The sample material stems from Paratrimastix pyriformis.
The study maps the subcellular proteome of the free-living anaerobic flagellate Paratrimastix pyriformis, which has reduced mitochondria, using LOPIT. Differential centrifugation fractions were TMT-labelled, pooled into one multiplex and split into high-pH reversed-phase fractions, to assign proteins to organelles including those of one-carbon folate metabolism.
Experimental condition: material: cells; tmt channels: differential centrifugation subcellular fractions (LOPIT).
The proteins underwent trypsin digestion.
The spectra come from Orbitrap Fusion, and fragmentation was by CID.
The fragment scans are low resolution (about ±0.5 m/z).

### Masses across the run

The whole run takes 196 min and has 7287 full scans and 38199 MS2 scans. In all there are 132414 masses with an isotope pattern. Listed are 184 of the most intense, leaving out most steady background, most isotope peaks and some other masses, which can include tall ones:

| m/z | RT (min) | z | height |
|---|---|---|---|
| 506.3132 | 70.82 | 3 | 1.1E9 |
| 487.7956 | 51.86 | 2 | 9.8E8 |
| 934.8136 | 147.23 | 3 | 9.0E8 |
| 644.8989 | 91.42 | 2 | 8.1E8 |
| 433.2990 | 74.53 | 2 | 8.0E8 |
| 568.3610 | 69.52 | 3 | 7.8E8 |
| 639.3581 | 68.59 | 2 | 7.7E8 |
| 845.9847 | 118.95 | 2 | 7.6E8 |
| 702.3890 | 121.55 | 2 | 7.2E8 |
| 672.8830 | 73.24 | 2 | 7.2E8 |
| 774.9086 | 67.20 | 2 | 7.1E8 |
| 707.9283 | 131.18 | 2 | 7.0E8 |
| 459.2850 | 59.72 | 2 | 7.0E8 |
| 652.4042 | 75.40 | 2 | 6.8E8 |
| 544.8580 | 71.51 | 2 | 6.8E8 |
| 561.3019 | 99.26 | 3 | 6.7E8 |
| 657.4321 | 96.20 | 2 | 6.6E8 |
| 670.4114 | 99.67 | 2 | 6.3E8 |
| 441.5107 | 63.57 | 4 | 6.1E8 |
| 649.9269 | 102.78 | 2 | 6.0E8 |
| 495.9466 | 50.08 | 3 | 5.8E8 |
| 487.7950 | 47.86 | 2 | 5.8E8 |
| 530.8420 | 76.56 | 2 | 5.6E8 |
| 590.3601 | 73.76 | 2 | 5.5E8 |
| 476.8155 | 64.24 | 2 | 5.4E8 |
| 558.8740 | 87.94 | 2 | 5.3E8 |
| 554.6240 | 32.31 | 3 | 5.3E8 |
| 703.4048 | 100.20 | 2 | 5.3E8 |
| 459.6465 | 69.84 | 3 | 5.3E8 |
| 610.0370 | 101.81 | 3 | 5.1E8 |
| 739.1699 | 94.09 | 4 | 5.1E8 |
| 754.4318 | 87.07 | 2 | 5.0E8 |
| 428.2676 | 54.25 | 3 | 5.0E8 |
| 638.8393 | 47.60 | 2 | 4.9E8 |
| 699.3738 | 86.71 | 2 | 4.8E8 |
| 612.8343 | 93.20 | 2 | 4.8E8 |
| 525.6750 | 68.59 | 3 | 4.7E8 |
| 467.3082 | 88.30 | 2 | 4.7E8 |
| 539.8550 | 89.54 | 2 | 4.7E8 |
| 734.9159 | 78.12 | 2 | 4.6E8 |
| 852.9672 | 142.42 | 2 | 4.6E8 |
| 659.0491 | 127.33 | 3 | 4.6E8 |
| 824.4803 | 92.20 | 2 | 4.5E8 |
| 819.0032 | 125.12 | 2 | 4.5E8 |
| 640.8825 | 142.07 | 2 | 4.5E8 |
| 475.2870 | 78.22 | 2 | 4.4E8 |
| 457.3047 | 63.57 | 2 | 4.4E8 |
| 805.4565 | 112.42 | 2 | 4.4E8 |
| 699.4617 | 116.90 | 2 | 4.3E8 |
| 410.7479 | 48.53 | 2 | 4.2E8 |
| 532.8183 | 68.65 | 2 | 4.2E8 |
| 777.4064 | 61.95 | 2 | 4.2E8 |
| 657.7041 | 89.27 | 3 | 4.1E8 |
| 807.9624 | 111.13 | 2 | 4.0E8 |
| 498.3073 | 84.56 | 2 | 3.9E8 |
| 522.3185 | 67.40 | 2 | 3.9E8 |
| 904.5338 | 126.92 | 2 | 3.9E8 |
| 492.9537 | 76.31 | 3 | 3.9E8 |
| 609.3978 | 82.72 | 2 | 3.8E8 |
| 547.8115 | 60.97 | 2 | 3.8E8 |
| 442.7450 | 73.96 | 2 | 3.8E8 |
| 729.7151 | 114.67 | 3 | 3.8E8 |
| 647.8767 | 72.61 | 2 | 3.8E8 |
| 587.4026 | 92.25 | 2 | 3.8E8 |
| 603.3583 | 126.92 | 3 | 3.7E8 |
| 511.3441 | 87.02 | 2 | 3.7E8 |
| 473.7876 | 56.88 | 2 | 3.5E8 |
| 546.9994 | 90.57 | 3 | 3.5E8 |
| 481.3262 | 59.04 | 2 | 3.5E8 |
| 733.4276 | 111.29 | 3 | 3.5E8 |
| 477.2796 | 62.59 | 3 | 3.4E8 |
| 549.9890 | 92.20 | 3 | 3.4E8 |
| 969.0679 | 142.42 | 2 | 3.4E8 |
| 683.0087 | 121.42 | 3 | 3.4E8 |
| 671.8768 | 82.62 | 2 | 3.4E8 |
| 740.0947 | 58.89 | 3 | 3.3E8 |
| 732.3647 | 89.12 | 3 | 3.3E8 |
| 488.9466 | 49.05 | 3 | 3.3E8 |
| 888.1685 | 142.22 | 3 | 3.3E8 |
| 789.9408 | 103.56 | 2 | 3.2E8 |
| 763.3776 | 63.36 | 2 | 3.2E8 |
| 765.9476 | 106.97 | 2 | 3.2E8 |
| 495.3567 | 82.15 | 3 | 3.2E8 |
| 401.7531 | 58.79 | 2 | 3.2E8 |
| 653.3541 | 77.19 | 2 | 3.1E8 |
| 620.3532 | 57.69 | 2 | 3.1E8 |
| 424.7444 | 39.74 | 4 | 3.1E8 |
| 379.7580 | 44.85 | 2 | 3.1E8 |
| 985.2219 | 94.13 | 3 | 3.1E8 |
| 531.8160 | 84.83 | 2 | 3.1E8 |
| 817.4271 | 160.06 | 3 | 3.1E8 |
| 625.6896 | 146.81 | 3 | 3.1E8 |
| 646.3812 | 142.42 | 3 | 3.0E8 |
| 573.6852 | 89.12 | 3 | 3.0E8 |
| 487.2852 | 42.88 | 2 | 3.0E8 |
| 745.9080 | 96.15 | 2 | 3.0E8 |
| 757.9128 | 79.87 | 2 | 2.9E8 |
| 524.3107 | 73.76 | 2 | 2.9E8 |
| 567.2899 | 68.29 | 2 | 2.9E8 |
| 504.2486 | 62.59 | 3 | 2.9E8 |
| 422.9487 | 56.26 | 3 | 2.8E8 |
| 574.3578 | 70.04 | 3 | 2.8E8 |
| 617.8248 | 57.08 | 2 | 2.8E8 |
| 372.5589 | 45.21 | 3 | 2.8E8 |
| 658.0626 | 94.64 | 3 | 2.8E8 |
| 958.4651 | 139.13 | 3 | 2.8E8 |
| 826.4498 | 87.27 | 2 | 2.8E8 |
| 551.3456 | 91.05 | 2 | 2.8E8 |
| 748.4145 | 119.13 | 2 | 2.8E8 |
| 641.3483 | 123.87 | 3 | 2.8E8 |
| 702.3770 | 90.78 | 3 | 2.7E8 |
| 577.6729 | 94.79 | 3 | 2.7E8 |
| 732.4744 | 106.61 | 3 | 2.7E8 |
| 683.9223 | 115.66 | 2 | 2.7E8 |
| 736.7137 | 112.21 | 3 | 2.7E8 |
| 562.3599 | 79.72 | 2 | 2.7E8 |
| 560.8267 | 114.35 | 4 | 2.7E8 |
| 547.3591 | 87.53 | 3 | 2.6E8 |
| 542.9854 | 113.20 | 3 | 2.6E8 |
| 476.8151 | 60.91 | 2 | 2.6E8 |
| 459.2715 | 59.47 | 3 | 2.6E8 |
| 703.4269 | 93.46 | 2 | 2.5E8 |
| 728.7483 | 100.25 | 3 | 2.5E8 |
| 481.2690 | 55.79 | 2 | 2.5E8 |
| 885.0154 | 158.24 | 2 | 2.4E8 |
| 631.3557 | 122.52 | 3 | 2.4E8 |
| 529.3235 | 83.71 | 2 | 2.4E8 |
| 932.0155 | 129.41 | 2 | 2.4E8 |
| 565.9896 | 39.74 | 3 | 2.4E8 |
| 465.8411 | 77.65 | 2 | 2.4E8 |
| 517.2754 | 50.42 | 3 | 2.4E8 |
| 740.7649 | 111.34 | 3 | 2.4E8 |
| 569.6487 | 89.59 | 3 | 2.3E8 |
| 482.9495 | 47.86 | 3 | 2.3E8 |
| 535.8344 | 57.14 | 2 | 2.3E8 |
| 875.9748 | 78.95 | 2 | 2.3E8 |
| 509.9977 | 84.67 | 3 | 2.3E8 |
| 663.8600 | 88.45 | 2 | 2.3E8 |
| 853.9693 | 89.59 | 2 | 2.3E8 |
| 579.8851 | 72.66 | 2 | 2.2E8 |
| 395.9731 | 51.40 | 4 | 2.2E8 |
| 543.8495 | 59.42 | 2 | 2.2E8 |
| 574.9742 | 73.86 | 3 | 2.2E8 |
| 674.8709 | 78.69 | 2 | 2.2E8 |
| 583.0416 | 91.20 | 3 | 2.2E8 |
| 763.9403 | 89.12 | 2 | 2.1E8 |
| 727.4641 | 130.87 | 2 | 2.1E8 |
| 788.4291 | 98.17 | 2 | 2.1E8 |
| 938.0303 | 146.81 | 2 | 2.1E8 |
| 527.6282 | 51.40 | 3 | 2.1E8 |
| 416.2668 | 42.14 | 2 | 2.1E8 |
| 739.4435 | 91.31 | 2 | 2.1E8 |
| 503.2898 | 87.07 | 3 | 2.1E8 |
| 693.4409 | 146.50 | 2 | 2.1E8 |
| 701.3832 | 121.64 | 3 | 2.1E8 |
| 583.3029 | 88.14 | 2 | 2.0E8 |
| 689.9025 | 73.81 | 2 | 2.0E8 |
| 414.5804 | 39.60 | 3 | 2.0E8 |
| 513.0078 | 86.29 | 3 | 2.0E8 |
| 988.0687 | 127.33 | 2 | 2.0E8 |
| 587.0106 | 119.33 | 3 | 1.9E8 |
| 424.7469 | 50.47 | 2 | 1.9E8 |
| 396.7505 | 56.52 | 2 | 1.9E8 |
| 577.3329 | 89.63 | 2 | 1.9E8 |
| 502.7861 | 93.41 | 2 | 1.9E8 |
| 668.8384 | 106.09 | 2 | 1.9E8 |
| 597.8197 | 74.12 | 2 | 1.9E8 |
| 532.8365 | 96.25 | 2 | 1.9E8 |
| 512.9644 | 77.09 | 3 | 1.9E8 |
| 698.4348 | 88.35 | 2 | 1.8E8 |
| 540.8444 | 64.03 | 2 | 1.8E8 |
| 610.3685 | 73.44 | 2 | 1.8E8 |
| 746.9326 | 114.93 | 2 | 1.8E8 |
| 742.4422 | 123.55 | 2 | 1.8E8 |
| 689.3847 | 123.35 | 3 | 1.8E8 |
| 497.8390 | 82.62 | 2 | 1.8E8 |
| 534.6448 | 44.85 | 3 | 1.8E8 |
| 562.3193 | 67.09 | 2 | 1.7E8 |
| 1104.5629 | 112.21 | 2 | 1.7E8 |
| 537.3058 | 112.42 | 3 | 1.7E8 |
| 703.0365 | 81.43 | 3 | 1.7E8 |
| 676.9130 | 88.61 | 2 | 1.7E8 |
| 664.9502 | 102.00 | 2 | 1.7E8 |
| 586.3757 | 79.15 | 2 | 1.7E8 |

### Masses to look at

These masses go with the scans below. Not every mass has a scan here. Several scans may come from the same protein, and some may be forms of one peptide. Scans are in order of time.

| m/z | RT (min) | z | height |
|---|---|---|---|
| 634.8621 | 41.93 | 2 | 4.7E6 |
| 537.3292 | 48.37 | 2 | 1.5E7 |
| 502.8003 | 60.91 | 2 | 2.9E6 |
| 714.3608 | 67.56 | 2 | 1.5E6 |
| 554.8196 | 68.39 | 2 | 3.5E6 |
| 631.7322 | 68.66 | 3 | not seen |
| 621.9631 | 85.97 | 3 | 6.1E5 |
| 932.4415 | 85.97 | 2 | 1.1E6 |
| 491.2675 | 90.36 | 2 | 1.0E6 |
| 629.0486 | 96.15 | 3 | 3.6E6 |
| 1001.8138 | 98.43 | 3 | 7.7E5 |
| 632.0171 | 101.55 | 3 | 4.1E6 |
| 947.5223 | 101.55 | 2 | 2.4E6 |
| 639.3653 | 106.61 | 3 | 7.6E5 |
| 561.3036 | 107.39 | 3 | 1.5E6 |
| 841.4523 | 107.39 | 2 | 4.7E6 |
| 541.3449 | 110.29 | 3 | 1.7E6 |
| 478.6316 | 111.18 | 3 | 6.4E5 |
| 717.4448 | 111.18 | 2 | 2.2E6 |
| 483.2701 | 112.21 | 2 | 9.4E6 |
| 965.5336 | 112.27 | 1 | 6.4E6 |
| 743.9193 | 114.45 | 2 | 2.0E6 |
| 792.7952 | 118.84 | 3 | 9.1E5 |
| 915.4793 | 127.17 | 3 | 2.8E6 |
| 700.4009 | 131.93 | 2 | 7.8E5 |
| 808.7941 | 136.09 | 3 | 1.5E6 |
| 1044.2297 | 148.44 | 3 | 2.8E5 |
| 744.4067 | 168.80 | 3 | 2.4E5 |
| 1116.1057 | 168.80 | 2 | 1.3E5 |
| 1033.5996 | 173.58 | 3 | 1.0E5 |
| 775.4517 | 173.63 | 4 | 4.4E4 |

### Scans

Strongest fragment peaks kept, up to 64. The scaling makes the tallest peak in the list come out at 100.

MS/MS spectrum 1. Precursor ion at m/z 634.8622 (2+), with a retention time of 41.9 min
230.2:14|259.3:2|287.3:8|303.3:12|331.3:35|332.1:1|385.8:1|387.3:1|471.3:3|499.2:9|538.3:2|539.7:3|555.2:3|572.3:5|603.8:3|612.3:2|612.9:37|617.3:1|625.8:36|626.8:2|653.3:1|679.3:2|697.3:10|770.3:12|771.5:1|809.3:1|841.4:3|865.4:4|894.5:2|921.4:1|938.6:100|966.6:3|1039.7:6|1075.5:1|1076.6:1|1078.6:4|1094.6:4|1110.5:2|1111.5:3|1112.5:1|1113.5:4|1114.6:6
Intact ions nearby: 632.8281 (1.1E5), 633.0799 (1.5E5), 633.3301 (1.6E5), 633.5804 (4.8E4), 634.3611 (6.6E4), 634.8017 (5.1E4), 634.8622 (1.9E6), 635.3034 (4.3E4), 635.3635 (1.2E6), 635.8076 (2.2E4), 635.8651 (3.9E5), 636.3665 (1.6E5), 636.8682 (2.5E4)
Fragment ions: y5 (572.3); y7 (770.3); y8 (841.4); y9 (938.6); b1 (331.3); b3 (499.2); b5 (697.3); b7 (865.4); b8 (966.6); b9 (1094.6); y5-NH3 (555.2); a3 (471.3); y2 or a1 (303.3); p-H2O++ (625.8); y7 13C (771.5)
Best hit: [+229.1629]-TPAPTPATQR
Certainty: 99%
Could also be: none
From: Uncharacterized protein (PAPYR_8785, A0ABQ8UCJ5)

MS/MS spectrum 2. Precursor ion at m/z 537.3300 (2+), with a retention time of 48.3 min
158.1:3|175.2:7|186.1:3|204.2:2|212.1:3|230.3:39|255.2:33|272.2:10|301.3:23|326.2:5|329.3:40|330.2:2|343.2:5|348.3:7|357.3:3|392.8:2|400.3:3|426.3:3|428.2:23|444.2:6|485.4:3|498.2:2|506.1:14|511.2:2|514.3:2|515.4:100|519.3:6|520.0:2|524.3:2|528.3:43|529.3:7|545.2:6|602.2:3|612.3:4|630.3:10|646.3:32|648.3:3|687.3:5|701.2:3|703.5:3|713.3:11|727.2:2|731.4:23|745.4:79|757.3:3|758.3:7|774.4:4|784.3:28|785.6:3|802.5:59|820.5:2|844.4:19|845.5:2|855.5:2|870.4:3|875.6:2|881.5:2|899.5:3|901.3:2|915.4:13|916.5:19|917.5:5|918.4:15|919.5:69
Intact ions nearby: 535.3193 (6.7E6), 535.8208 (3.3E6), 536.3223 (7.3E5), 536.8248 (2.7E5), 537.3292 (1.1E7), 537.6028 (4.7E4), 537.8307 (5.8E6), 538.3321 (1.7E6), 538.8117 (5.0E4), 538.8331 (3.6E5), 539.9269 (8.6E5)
Fragment ions: y1 (175.2); y2 (272.2); y3 (343.2); y4 (444.2); y5 (545.2); y6 (646.3); y7 (745.4); b1 (329.3); b2 (428.2); b4 (630.3); b5 (731.4); b6 (802.5); b7 (899.5); y1-NH3 (158.1); y2-NH3 (255.2); y3-NH3 (326.2); y4-H2O (426.3); b5-H2O (713.3); b7-H2O (881.5); a1 (301.3); a2 (400.3); a5 (703.5); p-H2O++ (528.3)
Best hit: [+229.1629]-VVTTTAPR
Certainty: 99%
Could also be: none
From: Saposin B-type domain-containing protein (PAPYR_2130, A0ABQ8UW07)

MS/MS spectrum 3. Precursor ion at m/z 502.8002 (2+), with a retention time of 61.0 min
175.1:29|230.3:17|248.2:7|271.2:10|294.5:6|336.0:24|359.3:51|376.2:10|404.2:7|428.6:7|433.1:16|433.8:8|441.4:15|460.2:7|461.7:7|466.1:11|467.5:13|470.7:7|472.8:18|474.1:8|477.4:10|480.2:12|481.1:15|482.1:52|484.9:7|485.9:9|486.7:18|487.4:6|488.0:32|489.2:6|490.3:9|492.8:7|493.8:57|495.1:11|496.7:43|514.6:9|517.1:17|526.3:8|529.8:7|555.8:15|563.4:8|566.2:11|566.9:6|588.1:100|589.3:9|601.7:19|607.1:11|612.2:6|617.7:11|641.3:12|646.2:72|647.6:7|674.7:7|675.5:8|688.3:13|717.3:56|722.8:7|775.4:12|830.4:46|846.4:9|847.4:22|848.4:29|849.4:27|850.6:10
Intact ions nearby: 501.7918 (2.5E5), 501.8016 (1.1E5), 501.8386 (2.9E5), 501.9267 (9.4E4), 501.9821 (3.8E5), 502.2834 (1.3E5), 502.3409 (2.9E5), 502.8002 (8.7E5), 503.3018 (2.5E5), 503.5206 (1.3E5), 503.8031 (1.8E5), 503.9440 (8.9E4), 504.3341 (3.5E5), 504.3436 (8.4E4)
Fragment ions: y1 (175.1); y3 (359.3); y4 (488.0); y6 (688.3); b2 (404.2); b3 (517.1); b4 (646.2); b5 (717.3); b6 (830.4); a2 (376.2); p-H2O++ (493.8)
Best hit: [+229.1629]-SSIEALR
Certainty: 45%
Could also be: [+229.1629]-SSLEALR, 45%
From: Protein kinase domain-containing protein (PAPYR_5053, A0ABQ8UNV1)

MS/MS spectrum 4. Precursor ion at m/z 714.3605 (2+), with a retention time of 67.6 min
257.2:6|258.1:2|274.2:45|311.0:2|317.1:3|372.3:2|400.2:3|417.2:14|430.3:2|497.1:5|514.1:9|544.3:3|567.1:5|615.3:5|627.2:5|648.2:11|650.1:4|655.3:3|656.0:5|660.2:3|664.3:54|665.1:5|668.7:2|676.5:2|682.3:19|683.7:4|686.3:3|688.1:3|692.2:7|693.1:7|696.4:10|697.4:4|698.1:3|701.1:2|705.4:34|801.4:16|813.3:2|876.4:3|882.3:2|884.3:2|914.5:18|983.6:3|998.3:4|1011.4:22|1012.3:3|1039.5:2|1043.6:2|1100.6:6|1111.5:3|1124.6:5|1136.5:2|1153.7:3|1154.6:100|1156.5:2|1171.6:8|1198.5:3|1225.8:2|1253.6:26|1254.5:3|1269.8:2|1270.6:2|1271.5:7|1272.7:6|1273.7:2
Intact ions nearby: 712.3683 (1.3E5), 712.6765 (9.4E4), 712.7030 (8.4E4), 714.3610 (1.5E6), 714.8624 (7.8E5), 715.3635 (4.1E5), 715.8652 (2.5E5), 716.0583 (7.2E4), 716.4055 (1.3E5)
Fragment ions: y2 (274.2); y6 (813.3); y7 (884.3); y8 (998.3); y9 (1111.5); b1 (317.1); b2 (430.3); b3 (544.3); b4 (615.3); b6 (876.4); b7 (1039.5); b8 (1154.6); b9 (1253.6); y2-NH3 (257.2); b8-H2O (1136.5); a7 (1011.4); p-H2O++ (705.4); b9 13C (1254.5)
Best hit: [+229.1629]-SLNATC[+57.0215]YDVR
Certainty: 99%
Could also be: none
From: WD domain (PAPYR_3702, A0ABQ8URZ0)

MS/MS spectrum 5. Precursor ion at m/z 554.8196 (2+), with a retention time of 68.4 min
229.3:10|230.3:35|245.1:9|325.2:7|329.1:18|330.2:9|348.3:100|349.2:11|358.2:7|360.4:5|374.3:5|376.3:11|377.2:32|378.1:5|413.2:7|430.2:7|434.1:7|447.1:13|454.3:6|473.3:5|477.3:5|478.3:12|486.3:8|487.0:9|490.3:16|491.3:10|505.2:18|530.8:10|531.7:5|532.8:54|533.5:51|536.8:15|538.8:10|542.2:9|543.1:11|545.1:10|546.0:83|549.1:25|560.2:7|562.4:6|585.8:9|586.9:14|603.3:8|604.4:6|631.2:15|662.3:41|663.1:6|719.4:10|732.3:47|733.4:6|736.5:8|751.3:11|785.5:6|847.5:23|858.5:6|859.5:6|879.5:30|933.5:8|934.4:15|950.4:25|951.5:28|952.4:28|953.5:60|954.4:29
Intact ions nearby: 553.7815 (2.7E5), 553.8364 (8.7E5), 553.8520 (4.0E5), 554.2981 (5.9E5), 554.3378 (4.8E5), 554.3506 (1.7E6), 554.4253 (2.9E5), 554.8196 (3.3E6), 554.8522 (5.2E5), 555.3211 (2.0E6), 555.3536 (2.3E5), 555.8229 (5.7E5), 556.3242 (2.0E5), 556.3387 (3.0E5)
Fragment ions: y6 (732.3); b2 (505.2); b6 (934.4); y4-H2O (473.3); a2 (477.3); y3 or b1 (377.2); p-H2O++ (546.0); y6 13C (733.4)
Best hit: [+229.1629]-FQINTTR
Certainty: 65%
Could also be: none
From: Sodium:proton antiporter (PAPYR_11688, A0ABQ8U5Q8), if the peptide is right

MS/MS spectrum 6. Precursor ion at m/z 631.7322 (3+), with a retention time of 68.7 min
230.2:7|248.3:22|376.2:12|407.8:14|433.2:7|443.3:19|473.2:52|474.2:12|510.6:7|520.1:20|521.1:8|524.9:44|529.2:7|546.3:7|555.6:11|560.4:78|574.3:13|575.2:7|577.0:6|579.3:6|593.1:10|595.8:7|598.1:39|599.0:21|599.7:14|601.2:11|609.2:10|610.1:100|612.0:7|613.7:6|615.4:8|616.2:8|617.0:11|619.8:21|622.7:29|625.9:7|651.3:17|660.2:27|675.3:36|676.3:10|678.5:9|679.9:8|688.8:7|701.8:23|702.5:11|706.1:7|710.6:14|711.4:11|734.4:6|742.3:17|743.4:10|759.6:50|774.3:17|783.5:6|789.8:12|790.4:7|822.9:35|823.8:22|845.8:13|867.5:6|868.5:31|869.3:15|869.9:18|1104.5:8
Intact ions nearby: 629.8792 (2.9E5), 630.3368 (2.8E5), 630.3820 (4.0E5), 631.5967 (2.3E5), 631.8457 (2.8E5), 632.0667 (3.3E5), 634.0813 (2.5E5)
Fragment ions: none made
Best hit: none found

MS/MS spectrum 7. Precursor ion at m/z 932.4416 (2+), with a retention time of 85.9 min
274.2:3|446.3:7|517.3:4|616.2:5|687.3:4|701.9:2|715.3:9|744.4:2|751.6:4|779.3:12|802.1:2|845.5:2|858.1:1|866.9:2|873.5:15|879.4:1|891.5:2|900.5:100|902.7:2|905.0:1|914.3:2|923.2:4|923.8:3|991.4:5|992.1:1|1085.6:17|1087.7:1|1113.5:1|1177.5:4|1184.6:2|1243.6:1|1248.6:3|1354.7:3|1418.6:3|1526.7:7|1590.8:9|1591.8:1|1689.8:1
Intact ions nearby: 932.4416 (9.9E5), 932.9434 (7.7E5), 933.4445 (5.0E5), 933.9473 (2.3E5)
Fragment ions: y2 (274.2); y6 (779.3); y8 (991.4); y10 (1177.5); y11 (1248.6); b3 (517.3); b5 (687.3); b7 (873.5); b9 (1085.6); b13 (1590.8); b14 (1689.8); b13 13C (1591.8)
Best hit: [+229.1629]-TDAVAGEPDWM[+15.9949]GDVR
Certainty: 99%
Could also be: none
From: Transmembrane protein (PAPYR_1423, A0ABQ8UTR9)

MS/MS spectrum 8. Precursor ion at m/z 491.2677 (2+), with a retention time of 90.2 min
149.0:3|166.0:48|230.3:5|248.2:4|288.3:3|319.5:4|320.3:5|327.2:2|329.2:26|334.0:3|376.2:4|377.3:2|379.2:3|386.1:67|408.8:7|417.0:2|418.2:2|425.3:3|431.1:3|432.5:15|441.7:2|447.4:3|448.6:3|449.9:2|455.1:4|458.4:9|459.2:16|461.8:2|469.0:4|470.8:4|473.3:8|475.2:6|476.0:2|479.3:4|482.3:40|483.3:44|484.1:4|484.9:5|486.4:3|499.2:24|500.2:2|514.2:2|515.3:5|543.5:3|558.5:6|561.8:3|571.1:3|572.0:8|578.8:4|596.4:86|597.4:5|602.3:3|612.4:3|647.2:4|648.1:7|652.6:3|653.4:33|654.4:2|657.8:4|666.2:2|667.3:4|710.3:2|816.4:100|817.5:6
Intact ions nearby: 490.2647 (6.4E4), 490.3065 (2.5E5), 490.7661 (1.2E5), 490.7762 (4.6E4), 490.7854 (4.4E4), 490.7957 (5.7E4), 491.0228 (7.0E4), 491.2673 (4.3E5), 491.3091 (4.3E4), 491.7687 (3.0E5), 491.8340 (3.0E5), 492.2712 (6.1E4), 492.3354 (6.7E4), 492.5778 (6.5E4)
Fragment ions: y1 (166.0); y2 (329.2); y3 (386.1); y4 (499.2); b3 (483.3); b4 (596.4); b5 (653.4); b6 (816.4); p-H2O++ (482.3); y4 13C (500.2); b4 13C (597.4); b5 13C (654.4); b6 13C (817.5)
Best hit: [+229.1629]-GPVIGYM[+15.9949]
Certainty: 98%
Could also be: none
From: Saposin B-type domain-containing protein (PAPYR_2130, A0ABQ8UW07)

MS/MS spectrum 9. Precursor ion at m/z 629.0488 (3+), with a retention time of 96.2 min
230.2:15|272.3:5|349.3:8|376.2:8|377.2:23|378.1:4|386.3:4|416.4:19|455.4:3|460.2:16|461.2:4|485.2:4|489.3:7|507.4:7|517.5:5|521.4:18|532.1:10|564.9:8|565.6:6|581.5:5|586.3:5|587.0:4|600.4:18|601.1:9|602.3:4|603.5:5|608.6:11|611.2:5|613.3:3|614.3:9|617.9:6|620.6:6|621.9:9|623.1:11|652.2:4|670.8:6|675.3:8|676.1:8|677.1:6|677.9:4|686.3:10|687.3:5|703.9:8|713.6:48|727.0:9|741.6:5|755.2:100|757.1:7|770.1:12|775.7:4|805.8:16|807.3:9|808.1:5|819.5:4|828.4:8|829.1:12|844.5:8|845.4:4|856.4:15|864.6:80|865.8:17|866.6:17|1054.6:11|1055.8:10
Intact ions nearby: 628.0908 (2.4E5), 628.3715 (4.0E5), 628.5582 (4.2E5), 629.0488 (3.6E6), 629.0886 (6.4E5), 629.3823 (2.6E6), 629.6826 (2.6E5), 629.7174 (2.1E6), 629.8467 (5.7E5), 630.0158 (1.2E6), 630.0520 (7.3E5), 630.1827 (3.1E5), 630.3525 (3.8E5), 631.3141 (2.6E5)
Fragment ions: y4 (460.2); y6 (686.3); y8 (844.5); y10 (1054.6); y12++ (755.2); b1 (377.2); b3++ (416.4); b5++ (521.4); b6++ (564.9); b7++ (600.4); b9++ (713.6); b10++ (770.1); b11++ (805.8); b12++ (856.4); a1 (349.3); p-H2O+++ (623.1); b1 13C (378.1); y4 13C (461.2); y6 13C (687.3); y8 13C (845.4)
Best hit: [+229.1629]-FPK[+229.1629]PLSAPELATR
Certainty: 99%
Could also be: none
From: Uncharacterized protein (PAPYR_2284, A0ABQ8USD0)

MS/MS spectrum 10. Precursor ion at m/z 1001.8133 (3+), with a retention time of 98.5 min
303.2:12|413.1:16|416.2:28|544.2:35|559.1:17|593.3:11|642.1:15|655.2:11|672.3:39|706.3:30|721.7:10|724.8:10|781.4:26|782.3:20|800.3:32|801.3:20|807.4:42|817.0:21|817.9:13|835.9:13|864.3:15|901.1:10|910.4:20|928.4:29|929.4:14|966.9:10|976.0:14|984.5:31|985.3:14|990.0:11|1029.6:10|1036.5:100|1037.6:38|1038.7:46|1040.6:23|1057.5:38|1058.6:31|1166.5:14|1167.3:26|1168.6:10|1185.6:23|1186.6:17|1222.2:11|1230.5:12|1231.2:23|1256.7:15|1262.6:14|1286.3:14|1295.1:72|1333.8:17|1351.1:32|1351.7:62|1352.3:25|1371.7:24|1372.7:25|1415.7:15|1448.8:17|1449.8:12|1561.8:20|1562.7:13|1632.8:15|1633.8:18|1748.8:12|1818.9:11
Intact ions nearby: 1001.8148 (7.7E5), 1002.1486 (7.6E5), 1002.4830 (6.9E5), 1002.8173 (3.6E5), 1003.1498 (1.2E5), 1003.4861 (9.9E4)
Fragment ions: y2 (303.2); y3 (416.2); y4 (544.2); y5 (672.3); y6 (800.3); y7 (928.4); y8 (1057.5); y9 (1185.6); y9++ (593.3); y10 (1256.7); y11 (1371.7); y12++ (721.7); y14++ (835.9); y17++ (984.5); b5 (559.1); b6 (706.3); b7 (807.4); b8 (864.3); b10 (1036.5); b12 (1262.6); b14 (1448.8); b14++ (724.8); b15 (1561.8); b15++ (781.4); b16 (1632.8); b16++ (817.0); b18 (1818.9); b20++ (1038.7); b22++ (1166.5); b23++ (1230.5); b25++ (1351.1); b26++ (1415.7); y5-NH3 (655.2); b3-H2O (413.1); b18-H2O++ (901.1); b20-H2O++ (1029.6); y6 13C (801.3); y7 13C (929.4); b10 13C (1037.6); y8 13C (1058.6); y9 13C (1186.6); y11 13C (1372.7); b14 13C (1449.8); b15 13C (1562.7); b16 13C (1633.8)
Best hit: [+229.1629]-SGGGAFTGGDPEADLADAQEQQQQLQR
Certainty: 99%
Could also be: none
From: Uncharacterized protein (PAPYR_1341, A0ABQ8USQ1)

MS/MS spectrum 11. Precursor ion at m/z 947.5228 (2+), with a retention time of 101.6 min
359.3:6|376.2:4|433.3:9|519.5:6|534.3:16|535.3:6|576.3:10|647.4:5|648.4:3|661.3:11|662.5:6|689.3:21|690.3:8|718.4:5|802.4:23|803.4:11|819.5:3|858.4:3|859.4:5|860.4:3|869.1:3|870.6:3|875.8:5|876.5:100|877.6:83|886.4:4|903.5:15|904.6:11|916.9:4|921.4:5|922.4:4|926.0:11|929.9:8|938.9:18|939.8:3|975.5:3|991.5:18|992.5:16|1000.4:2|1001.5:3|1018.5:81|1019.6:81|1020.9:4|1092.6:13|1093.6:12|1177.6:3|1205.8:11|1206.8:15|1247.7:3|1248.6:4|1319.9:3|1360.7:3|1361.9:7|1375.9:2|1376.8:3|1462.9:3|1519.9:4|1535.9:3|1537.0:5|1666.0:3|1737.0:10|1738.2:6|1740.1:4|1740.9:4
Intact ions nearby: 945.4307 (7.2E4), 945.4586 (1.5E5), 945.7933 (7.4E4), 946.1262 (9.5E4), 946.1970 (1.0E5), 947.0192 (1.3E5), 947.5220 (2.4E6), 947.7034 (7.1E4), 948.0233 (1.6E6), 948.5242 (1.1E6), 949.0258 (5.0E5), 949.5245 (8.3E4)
Fragment ions: y1 (376.2); y2 (433.3); y3 (534.3); y4 (647.4); y5 (718.4); y6 (819.5); y7 (876.5); b3 (576.3); b4 (689.3); b5 (802.4); b6 (903.5); y7-NH3 (859.4); b7-NH3 (1000.4); a4 (661.3); p-NH3++ (938.9); y3 13C (535.3); y4 13C (648.4); b4 13C (690.3); b5 13C (803.4); y7-NH3 13C (860.4)
Best hit: [+229.1629]-EC[+57.0215]GILTNGTAITGK[+229.1629] picked at isotope +1
Certainty: 90%
Could also be: none
From: Ion-transporting P-type ATPase (PAPYR_761, A0ABQ8UUE7)

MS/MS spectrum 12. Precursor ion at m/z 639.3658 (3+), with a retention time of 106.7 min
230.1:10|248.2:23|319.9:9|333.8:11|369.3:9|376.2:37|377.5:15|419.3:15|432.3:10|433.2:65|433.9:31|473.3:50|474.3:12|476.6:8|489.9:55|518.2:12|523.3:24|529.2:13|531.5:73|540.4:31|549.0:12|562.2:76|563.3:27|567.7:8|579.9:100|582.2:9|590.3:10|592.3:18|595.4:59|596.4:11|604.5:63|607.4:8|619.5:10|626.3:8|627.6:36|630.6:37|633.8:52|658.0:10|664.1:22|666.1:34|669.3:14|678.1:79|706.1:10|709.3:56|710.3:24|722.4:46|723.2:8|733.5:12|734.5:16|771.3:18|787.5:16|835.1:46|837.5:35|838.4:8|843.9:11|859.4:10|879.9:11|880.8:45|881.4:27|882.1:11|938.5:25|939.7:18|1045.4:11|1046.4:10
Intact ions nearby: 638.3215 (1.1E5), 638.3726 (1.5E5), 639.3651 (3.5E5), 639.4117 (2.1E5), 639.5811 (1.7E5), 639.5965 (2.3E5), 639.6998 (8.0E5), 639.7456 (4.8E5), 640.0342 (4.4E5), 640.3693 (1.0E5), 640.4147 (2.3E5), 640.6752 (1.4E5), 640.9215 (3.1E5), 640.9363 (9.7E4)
Fragment ions: y1 (376.2); y2 (562.2); y3 (709.3); y4 (837.5); y4++ (419.3); y5 (938.5); y7++ (590.3); y8++ (626.3); b3 (529.2); b4++ (333.8); b5++ (369.3); b6++ (433.2); b7++ (489.9); b8++ (540.4); b9++ (604.5); b10++ (678.1); b9-H2O++ (595.4); y2 13C (563.3); y3 13C (710.3); y4 13C (838.4); y5 13C (939.7)
Best hit: [+229.1629]-DIAHAQLTQFWK[+229.1629]
Certainty: 99%
Could also be: none
From: Uncharacterized protein (PAPYR_1341, A0ABQ8USQ1)

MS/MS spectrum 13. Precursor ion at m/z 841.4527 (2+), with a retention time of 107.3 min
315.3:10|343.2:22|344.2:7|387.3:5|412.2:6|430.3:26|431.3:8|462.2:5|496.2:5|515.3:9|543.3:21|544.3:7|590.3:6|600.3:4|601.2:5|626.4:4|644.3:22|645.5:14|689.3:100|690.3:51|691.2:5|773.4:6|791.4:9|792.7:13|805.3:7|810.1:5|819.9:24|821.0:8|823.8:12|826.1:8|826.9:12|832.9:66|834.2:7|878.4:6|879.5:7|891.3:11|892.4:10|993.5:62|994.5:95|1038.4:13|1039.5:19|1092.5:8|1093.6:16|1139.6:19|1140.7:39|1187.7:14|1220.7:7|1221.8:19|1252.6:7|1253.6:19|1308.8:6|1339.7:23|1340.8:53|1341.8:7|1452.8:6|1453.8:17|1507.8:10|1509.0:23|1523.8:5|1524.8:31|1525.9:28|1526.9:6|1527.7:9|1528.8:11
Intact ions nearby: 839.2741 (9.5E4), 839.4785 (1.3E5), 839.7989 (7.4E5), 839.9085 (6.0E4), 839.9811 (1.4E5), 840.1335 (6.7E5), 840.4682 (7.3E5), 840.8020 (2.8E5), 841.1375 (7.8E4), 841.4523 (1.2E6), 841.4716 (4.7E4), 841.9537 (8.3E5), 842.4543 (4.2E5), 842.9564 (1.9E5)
Fragment ions: y4 (462.2); y5 (590.3); y6 (689.3); y8 (891.3); y9 (1038.4); y10 (1139.6); y11 (1252.6); y12 (1339.7); b1 (343.2); b2 (430.3); b3 (543.3); b4 (644.3); b5 (791.4); b6 (878.4); b7 (993.5); b8 (1092.5); b9 (1220.7); b12 (1507.8); b2-H2O (412.2); b4-H2O (626.4); b5-H2O (773.4); a1 (315.3); a3 (515.3); b2 13C (431.3); b3 13C (544.3); y6 13C (690.3)
Best hit: [+229.1629]-LSLTFSDVQSAER
Certainty: 99%
Could also be: none
From: Uncharacterized protein (PAPYR_13425, A0ABQ8U3T2)

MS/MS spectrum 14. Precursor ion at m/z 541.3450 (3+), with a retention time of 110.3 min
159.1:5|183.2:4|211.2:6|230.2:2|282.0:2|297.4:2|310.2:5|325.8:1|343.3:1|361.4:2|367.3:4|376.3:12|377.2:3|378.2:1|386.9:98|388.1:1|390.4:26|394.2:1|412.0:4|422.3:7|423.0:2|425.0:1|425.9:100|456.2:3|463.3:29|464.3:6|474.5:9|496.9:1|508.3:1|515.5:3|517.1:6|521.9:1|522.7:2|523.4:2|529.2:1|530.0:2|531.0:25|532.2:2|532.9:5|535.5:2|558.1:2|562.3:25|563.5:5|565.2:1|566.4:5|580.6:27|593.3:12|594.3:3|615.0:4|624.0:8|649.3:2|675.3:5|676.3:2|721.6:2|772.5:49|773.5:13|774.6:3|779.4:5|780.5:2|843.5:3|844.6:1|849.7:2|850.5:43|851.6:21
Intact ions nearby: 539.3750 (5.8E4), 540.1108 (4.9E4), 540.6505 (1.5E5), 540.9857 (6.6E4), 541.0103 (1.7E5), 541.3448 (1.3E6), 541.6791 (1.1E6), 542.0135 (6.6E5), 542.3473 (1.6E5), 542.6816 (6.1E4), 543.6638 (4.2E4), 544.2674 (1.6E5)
Fragment ions: y1 (376.3); y2 (463.3); y3 (562.3); y4 (675.3); y5 (772.5); y5++ (386.9); y6 (843.5); y6++ (422.3); y7++ (515.5); b2 (456.2); b3 (593.3); b4 (779.4); b4++ (390.4); b5 (850.5); b5++ (425.9); b6++ (474.5); b7++ (531.0); b8++ (580.6); b9++ (624.0); immonium W (159.1); y1 13C (377.2); y2 13C (464.3); b3 13C (594.3); y4 13C (676.3); y5 13C (773.5); b4 13C (780.5); y6 13C (844.6); b5 13C (851.6)
Best hit: [+229.1629]-LLHWAPLVSK[+229.1629]
Certainty: 99%
Could also be: none
From: Translation initiation factor eIF2B subunit gamma (PAPYR_3727, A0ABQ8ULD3)

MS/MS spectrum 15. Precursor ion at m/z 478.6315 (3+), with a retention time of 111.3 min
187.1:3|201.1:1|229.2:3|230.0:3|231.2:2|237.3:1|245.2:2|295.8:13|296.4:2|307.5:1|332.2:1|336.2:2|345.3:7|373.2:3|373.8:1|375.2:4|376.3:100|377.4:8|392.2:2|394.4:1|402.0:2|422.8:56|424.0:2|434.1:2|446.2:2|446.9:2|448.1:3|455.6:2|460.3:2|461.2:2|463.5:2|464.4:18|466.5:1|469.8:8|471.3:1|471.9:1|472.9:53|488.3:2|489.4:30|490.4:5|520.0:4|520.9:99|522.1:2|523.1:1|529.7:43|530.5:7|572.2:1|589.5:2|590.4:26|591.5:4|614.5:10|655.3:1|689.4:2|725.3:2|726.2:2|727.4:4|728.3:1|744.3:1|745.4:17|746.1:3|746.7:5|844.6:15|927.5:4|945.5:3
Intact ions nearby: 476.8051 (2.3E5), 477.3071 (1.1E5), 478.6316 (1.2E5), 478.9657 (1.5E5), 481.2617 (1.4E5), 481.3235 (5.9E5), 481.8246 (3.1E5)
Fragment ions: y1 (376.3); y2 (489.4); y3 (590.4); y3++ (295.8); y4++ (345.3); b4 (614.5); b5 (745.4); b5++ (373.2); b6 (844.6); b6++ (422.8); b7 (945.5); b8++ (529.7); b5-H2O (727.4); b7-H2O (927.5); b7-H2O++ (464.4); b8-H2O++ (520.9); p-H2O+++ (472.9); y1 13C (377.4); y2 13C (490.4); y3 13C (591.5); b5-H2O 13C (728.3)
Best hit: [+229.1629]-LEAAMVTLK[+229.1629]
Certainty: 95%
Could also be: none
From: Protein kinase domain-containing protein (PAPYR_5053, A0ABQ8UNV1)

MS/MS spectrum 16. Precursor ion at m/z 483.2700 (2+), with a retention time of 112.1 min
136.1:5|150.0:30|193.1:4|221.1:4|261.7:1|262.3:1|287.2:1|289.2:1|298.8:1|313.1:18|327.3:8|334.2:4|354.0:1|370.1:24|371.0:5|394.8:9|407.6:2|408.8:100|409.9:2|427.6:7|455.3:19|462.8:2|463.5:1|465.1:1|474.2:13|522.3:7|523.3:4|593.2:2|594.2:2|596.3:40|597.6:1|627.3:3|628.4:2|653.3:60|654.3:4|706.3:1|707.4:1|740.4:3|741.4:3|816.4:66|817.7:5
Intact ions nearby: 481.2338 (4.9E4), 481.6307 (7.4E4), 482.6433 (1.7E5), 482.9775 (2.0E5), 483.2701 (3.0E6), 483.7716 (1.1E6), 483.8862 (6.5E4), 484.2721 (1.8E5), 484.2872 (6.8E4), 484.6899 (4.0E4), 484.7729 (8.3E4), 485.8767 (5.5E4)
Compared with scan 8, the neutral mass is about 16.00 Da lighter. Recurring here: that scan's b4, b5 and b6. Moved by the same mass: scan 8's y1 to 150.0, y2 to 313.1, y3 to 370.1.
Fragment ions: y1 (150.0); y2 (313.1); y3 (370.1); b4 (596.3); b5 (653.3); b6 (816.4); a3 (455.3); p-H2O++ (474.2); immonium Y (136.1); y3 13C (371.0); b5 13C (654.3)
Best hit: [+229.1629]-GPVIGYM
Certainty: 95%
Could also be: none
From: Saposin B-type domain-containing protein (PAPYR_2130, A0ABQ8UW07)

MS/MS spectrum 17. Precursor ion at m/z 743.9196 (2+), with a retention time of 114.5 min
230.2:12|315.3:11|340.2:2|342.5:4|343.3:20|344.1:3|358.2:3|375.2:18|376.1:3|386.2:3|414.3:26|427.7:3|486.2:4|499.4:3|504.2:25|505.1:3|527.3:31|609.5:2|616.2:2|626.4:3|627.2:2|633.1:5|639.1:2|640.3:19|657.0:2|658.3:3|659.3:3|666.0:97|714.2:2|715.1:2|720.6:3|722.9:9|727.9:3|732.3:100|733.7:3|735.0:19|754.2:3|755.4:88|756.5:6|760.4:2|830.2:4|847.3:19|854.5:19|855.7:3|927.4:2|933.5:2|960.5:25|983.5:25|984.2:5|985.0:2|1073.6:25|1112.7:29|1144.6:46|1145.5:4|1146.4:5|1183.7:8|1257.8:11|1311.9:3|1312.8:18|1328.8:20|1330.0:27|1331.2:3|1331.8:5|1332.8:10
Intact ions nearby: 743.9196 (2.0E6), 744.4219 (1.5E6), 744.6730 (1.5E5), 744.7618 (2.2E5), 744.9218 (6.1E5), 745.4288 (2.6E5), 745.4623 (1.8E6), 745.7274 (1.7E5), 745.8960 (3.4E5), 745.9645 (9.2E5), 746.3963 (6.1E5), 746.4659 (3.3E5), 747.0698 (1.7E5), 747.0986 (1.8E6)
Fragment ions: y3 (375.2); y4 (504.2); y5 (633.1); y6 (732.3); y7 (847.3); y8 (960.5); y9 (1073.6); y10 (1144.6); b1 (343.3); b2 (414.3); b3 (527.3); b4 (640.3); b5 (755.4); b6 (854.5); b7 (983.5); b8 (1112.7); b9 (1183.7); b10 (1312.8); y4-H2O (486.2); y5-NH3 (616.2); y6-H2O (714.2); a1 (315.3); a2 (386.2); a3 (499.4); p-H2O++ (735.0); y3 13C (376.1); y4 13C (505.1); b5 13C (756.5); b6 13C (855.7); y10 13C (1145.5)
Best hit: [+229.1629]-LALLDVEEAER
Certainty: 99%
Could also be: none
From: Uncharacterized protein (PAPYR_1341, A0ABQ8USQ1)

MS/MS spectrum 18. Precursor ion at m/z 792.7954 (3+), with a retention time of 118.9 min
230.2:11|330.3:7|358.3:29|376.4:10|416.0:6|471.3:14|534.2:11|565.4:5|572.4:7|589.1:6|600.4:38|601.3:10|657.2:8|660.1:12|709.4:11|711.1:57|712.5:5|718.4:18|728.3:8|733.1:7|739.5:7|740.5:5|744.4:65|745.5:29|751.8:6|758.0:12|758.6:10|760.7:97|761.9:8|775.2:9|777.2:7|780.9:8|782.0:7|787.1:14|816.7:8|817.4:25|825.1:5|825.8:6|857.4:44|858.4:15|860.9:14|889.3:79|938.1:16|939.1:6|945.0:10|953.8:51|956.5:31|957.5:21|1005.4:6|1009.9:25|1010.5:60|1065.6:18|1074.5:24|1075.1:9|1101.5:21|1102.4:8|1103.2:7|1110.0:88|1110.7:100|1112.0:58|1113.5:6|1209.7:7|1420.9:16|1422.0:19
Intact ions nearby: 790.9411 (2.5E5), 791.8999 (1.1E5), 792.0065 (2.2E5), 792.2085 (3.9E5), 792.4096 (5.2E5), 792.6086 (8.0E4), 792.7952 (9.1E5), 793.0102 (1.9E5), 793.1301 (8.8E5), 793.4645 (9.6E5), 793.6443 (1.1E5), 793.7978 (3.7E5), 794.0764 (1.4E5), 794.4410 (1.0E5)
Fragment ions: y1 (376.4); y3 (534.2); y5 (744.4); y8++ (589.1); y10 (1420.9); y10++ (711.1); y11++ (760.7); y12++ (825.1); y13++ (860.9); y14++ (889.3); y15++ (953.8); y16++ (1010.5); b1 (358.3); b2 (471.3); b3 (600.4); b5 (728.3); b6 (857.4); b7 (956.5); b12++ (817.4); a1 (330.3); a3 (572.4); y15-NH3++ or y15-H2O++ (945.0); p-H2O+++ (787.1); b3 13C (601.3); y5 13C (745.5); b6 13C (858.4); b7 13C (957.5)
Best hit: [+229.1629]-QLEGAEVPFYLRPLSAK[+229.1629]
Certainty: 99%
Could also be: none
From: Uncharacterized protein (PAPYR_1341, A0ABQ8USQ1)

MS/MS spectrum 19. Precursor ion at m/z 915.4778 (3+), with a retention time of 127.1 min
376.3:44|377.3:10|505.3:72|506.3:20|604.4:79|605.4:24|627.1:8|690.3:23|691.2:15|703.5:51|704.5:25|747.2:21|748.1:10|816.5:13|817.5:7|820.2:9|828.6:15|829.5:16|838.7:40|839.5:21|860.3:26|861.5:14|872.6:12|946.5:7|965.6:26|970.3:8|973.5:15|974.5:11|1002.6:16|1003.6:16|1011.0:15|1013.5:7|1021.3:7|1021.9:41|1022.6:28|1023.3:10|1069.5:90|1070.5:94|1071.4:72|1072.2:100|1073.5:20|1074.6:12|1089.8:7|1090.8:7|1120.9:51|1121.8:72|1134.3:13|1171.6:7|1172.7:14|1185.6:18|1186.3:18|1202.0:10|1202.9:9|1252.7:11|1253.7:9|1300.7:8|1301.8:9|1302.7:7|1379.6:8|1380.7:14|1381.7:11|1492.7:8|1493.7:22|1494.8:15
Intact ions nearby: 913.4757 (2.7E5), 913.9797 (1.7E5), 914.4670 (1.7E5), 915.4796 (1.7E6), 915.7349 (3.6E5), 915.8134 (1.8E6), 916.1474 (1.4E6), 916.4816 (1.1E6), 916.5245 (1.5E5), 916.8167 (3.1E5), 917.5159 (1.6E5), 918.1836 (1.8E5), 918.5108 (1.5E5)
Fragment ions: y1 (376.3); y2 (505.3); y3 (604.4); y4 (703.5); y5 (816.5); y7 (1002.6); y8 (1089.8); y9 (1252.7); y9++ (627.1); y13++ (838.7); b7 (970.3); b8 (1069.5); b11 (1379.6); b11++ (690.3); b12 (1492.7); b12++ (747.2); b13++ (828.6); b17++ (1021.9); b19++ (1120.9); y13-H2O++ (829.5); y1 13C (377.3); y2 13C (506.3); y3 13C (605.4); y4 13C (704.5); y5 13C (817.5); y9 13C (1253.7)
Best hit: [+229.1629]-YSC[+57.0215]ADGSVPNVIYSGEIVVEK[+229.1629]
Certainty: 99%
Could also be: none
From: Uncharacterized protein (PAPYR_13425, A0ABQ8U3T2)

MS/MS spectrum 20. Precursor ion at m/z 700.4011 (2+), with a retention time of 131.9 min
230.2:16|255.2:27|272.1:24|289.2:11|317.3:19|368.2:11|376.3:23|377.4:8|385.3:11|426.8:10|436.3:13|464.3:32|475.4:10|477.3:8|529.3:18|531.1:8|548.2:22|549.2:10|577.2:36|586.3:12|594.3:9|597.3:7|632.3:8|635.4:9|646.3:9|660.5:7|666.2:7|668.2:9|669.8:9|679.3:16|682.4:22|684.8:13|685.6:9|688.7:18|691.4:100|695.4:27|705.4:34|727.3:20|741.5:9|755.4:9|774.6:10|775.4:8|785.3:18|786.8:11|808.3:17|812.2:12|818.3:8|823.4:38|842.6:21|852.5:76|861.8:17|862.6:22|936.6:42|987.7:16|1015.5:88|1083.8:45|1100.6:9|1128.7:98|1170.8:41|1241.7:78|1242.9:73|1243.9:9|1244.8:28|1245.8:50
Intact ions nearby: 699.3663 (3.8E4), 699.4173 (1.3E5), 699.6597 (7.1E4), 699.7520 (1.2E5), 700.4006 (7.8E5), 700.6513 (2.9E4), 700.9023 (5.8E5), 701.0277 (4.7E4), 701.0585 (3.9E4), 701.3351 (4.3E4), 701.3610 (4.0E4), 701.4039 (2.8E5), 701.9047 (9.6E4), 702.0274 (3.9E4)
Fragment ions: y2 (272.1); y3 (385.3); y4 (548.2); y5 (695.4); y6 (823.4); y7 (936.6); y8 (1083.8); b1 (317.3); b2 (464.3); b3 (577.2); b4 (705.4); b5 (852.5); b6 (1015.5); b7 (1128.7); y2-NH3 (255.2); y3-NH3 (368.2); a1 (289.2); a2 (436.3); a7 (1100.6); p-H2O++ (691.4); y4 13C (549.2)
Best hit: [+229.1629]-SFLQFYLPR
Certainty: 99%
Could also be: none
From: Transmembrane protein (PAPYR_1423, A0ABQ8UTR9)

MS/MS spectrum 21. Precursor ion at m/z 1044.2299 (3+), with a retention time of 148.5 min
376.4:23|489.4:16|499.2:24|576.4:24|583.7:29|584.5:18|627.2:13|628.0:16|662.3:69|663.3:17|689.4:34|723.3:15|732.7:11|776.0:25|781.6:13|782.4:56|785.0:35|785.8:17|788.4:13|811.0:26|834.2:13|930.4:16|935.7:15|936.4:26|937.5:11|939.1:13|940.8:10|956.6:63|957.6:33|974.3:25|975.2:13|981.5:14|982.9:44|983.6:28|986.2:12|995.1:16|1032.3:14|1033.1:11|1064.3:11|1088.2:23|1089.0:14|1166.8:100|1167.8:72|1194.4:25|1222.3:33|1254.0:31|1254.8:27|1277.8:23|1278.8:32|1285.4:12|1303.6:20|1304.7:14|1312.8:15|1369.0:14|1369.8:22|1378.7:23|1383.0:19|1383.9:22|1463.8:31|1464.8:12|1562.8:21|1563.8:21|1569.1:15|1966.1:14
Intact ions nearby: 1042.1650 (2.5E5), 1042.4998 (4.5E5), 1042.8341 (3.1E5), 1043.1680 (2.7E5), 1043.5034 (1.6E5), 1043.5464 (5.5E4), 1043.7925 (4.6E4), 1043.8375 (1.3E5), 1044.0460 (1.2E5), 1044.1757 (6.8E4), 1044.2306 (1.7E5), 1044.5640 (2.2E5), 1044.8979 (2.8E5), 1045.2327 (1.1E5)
Fragment ions: y1 (376.4); y2 (489.4); y3 (576.4); y4 (689.4); y5 (788.4); y7 (956.6); y9 (1166.8); y10 (1254.0); y11 (1383.0); y13 (1569.1); y13++ (785.0); b3 (499.2); b4 (662.3); b10 (1277.8); b11 (1463.8); b12 (1562.8); b12++ (782.4); b16++ (982.9); b18++ (1088.2); y13-H2O++ (776.0); b15-H2O++ (930.4); b23-H2O++ (1312.8); b7 or b16-H2O++ (974.3); b4 13C (663.3); y7 13C (957.6); y9 13C (1167.8); y10 13C (1254.8); b11 13C (1464.8); b12 13C (1563.8)
Best hit: [+229.1629]-PTAYPSQTDSWVGEESPLPAVISLK[+229.1629]
Certainty: 99%
Could also be: none
From: Translation initiation factor eIF2B subunit gamma (PAPYR_3727, A0ABQ8ULD3)

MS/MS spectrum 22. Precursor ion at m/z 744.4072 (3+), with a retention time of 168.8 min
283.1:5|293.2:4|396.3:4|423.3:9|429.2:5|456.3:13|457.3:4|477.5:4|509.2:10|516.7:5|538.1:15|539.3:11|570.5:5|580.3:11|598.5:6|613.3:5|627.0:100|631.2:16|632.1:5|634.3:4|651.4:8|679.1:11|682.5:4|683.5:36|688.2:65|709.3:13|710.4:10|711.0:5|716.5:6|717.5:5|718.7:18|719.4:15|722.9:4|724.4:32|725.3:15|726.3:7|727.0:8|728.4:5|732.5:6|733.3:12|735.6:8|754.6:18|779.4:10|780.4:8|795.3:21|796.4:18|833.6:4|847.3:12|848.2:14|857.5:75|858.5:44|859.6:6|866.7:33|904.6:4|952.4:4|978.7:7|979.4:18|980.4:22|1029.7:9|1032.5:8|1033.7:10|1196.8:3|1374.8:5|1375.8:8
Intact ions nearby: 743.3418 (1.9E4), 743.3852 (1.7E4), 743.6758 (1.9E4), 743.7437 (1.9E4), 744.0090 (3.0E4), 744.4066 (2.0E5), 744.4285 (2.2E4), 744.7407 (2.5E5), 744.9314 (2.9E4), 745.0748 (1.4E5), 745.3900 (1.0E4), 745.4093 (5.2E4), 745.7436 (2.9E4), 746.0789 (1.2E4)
Fragment ions: y3 (423.3); y4 (538.1); y5 (724.4); y6 (795.3); y8 (979.4); y12 (1374.8); y12++ (688.2); b4 (631.2); b6 (857.5); b9++ (570.5); b10++ (627.0); b11++ (683.5); b12++ (718.7); b13++ (754.6); b14++ (847.3); b4-H2O (613.3); b4 13C (632.1); y5 13C (725.3); b6 13C (858.5)
Best hit: [+229.1629]-NDTALIPANILAAWDFTR
Certainty: 90%
Could also be: none
From: Run domain Beclin-1 interacting and cysteine-rich containing protein (PAPYR_7236, A0ABQ8UDF6)

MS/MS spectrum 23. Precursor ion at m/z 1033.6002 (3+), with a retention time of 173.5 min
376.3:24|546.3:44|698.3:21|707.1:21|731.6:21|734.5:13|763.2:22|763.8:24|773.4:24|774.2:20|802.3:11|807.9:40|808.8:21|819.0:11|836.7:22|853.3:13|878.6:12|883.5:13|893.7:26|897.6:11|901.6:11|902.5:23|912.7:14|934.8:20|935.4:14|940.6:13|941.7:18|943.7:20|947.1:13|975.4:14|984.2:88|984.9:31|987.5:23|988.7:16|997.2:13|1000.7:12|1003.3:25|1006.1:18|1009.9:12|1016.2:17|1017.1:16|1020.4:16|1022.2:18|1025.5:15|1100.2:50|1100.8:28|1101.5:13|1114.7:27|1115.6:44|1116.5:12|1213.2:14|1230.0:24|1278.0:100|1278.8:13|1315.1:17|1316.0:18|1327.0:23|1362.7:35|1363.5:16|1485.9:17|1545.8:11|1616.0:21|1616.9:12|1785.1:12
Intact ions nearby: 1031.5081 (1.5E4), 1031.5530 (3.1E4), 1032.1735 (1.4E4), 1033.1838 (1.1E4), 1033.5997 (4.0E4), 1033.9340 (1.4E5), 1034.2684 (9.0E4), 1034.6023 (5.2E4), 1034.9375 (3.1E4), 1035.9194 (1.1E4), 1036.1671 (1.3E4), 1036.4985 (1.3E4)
Fragment ions: y1 (376.3); y3 (546.3); y5 (773.4); y6 (901.6); y7 (1000.7); y8 (1114.7); b6 (802.3); b8 (987.5); b9 (1100.8); b14++ (807.9); b15++ (836.7); b16 (1785.1); b17++ (943.7); b24++ (1327.0); b25++ (1362.7); y6-H2O (883.5); b17-H2O++ (934.8); b18-H2O++ (984.2)
Best hit: [+229.1629]-GETTLAGQLQTTLAGLTVNVQNIVAK[+229.1629]
Certainty: 90%
Could also be: none
From: Sodium:proton antiporter (PAPYR_11688, A0ABQ8U5Q8)

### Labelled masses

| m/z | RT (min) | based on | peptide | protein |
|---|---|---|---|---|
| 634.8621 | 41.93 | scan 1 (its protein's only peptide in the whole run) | [+229.1629]-TPAPTPATQR | Uncharacterized protein (A0ABQ8UCJ5) (rests on one peptide) |
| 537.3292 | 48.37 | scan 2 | [+229.1629]-VVTTTAPR | Saposin B-type domain-containing protein (A0ABQ8UW07) |
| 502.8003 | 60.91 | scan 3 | [+229.1629]-SSIEALR (I or L uncertain) | Protein kinase domain-containing protein (A0ABQ8UNV1) |
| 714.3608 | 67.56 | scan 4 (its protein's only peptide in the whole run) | [+229.1629]-SLNATC[+57.0215]YDVR | WD domain (A0ABQ8URZ0) (rests on one peptide) |
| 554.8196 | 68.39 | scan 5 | [+229.1629]-FQINTTR (uncertain) | Sodium:proton antiporter (A0ABQ8U5Q8), if the peptide is right |
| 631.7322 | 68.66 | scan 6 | not assigned | - |
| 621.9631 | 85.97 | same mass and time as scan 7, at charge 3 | [+229.1629]-TDAVAGEPDWM[+15.9949]GDVR | Transmembrane protein (A0ABQ8UTR9) |
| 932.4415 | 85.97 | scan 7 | [+229.1629]-TDAVAGEPDWM[+15.9949]GDVR | Transmembrane protein (A0ABQ8UTR9) |
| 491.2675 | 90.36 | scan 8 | [+229.1629]-GPVIGYM[+15.9949] | Saposin B-type domain-containing protein (A0ABQ8UW07) |
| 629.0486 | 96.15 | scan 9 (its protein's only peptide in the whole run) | [+229.1629]-FPK[+229.1629]PLSAPELATR | Uncharacterized protein (A0ABQ8USD0) (rests on one peptide) |
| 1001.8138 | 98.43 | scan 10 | [+229.1629]-SGGGAFTGGDPEADLADAQEQQQQLQR | Uncharacterized protein (A0ABQ8USQ1) |
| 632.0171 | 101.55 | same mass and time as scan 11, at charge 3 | [+229.1629]-EC[+57.0215]GILTNGTAITGK[+229.1629] picked at isotope +1 | Ion-transporting P-type ATPase (A0ABQ8UUE7) |
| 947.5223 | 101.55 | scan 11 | [+229.1629]-EC[+57.0215]GILTNGTAITGK[+229.1629] picked at isotope +1 | Ion-transporting P-type ATPase (A0ABQ8UUE7) |
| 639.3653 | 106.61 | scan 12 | [+229.1629]-DIAHAQLTQFWK[+229.1629] | Uncharacterized protein (A0ABQ8USQ1) |
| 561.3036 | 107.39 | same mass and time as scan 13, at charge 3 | [+229.1629]-LSLTFSDVQSAER | Uncharacterized protein (A0ABQ8U3T2) |
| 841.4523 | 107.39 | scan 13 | [+229.1629]-LSLTFSDVQSAER | Uncharacterized protein (A0ABQ8U3T2) |
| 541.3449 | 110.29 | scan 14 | [+229.1629]-LLHWAPLVSK[+229.1629] | Translation initiation factor eIF2B subunit gamma (A0ABQ8ULD3) |
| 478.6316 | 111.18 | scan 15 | [+229.1629]-LEAAMVTLK[+229.1629] | Protein kinase domain-containing protein (A0ABQ8UNV1) |
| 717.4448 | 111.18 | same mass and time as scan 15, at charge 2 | [+229.1629]-LEAAMVTLK[+229.1629] | Protein kinase domain-containing protein (A0ABQ8UNV1) |
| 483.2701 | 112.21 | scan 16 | [+229.1629]-GPVIGYM | Saposin B-type domain-containing protein (A0ABQ8UW07) |
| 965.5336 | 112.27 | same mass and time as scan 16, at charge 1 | [+229.1629]-GPVIGYM | Saposin B-type domain-containing protein (A0ABQ8UW07) |
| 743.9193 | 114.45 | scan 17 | [+229.1629]-LALLDVEEAER | Uncharacterized protein (A0ABQ8USQ1) |
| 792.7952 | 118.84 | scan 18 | [+229.1629]-QLEGAEVPFYLRPLSAK[+229.1629] | Uncharacterized protein (A0ABQ8USQ1) |
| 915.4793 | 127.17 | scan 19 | [+229.1629]-YSC[+57.0215]ADGSVPNVIYSGEIVVEK[+229.1629] | Uncharacterized protein (A0ABQ8U3T2) |
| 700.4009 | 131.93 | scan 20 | [+229.1629]-SFLQFYLPR | Transmembrane protein (A0ABQ8UTR9) |
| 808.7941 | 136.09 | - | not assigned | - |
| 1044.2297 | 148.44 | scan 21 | [+229.1629]-PTAYPSQTDSWVGEESPLPAVISLK[+229.1629] | Translation initiation factor eIF2B subunit gamma (A0ABQ8ULD3) |
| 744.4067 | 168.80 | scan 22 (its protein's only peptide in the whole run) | [+229.1629]-NDTALIPANILAAWDFTR | Run domain Beclin-1 interacting and cysteine-rich containing protein (A0ABQ8UDF6) (rests on one peptide) |
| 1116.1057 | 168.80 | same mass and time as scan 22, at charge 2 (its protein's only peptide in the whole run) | [+229.1629]-NDTALIPANILAAWDFTR | Run domain Beclin-1 interacting and cysteine-rich containing protein (A0ABQ8UDF6) (rests on one peptide) |
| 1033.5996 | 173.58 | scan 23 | [+229.1629]-GETTLAGQLQTTLAGLTVNVQNIVAK[+229.1629] | Sodium:proton antiporter (A0ABQ8U5Q8) |
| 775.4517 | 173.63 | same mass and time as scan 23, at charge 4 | [+229.1629]-GETTLAGQLQTTLAGLTVNVQNIVAK[+229.1629] | Sodium:proton antiporter (A0ABQ8U5Q8) |

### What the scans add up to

- Scans 2, 8 and 16: 2 peptides of Saposin B-type domain-containing protein (PAPYR_2130, A0ABQ8UW07). These scans cover residues 253-260 and 374-380 of its 380 residues.
- Scans 3 and 15: 2 peptides of Protein kinase domain-containing protein (PAPYR_5053, A0ABQ8UNV1). These scans cover residues 139-145 and 423-431 of its 548 residues.
- Scans 7 and 20: 2 peptides of Transmembrane protein (PAPYR_1423, A0ABQ8UTR9). These scans cover residues 179-193 and 301-309 of its 537 residues.
- Scans 10, 12, 17 and 18: 4 peptides of Uncharacterized protein (PAPYR_1341, A0ABQ8USQ1). These scans cover residues 542-558, 594-605, 745-771 and 1428-1438 of its 1814 residues.
- Scans 13 and 19: 2 peptides of Uncharacterized protein (PAPYR_13425, A0ABQ8U3T2). These scans cover residues 105-117 and 133-153 of its 259 residues.
- Scans 14 and 21: 2 peptides of Translation initiation factor eIF2B subunit gamma (PAPYR_3727, A0ABQ8ULD3). These scans cover residues 175-184 and 554-578 of its 669 residues.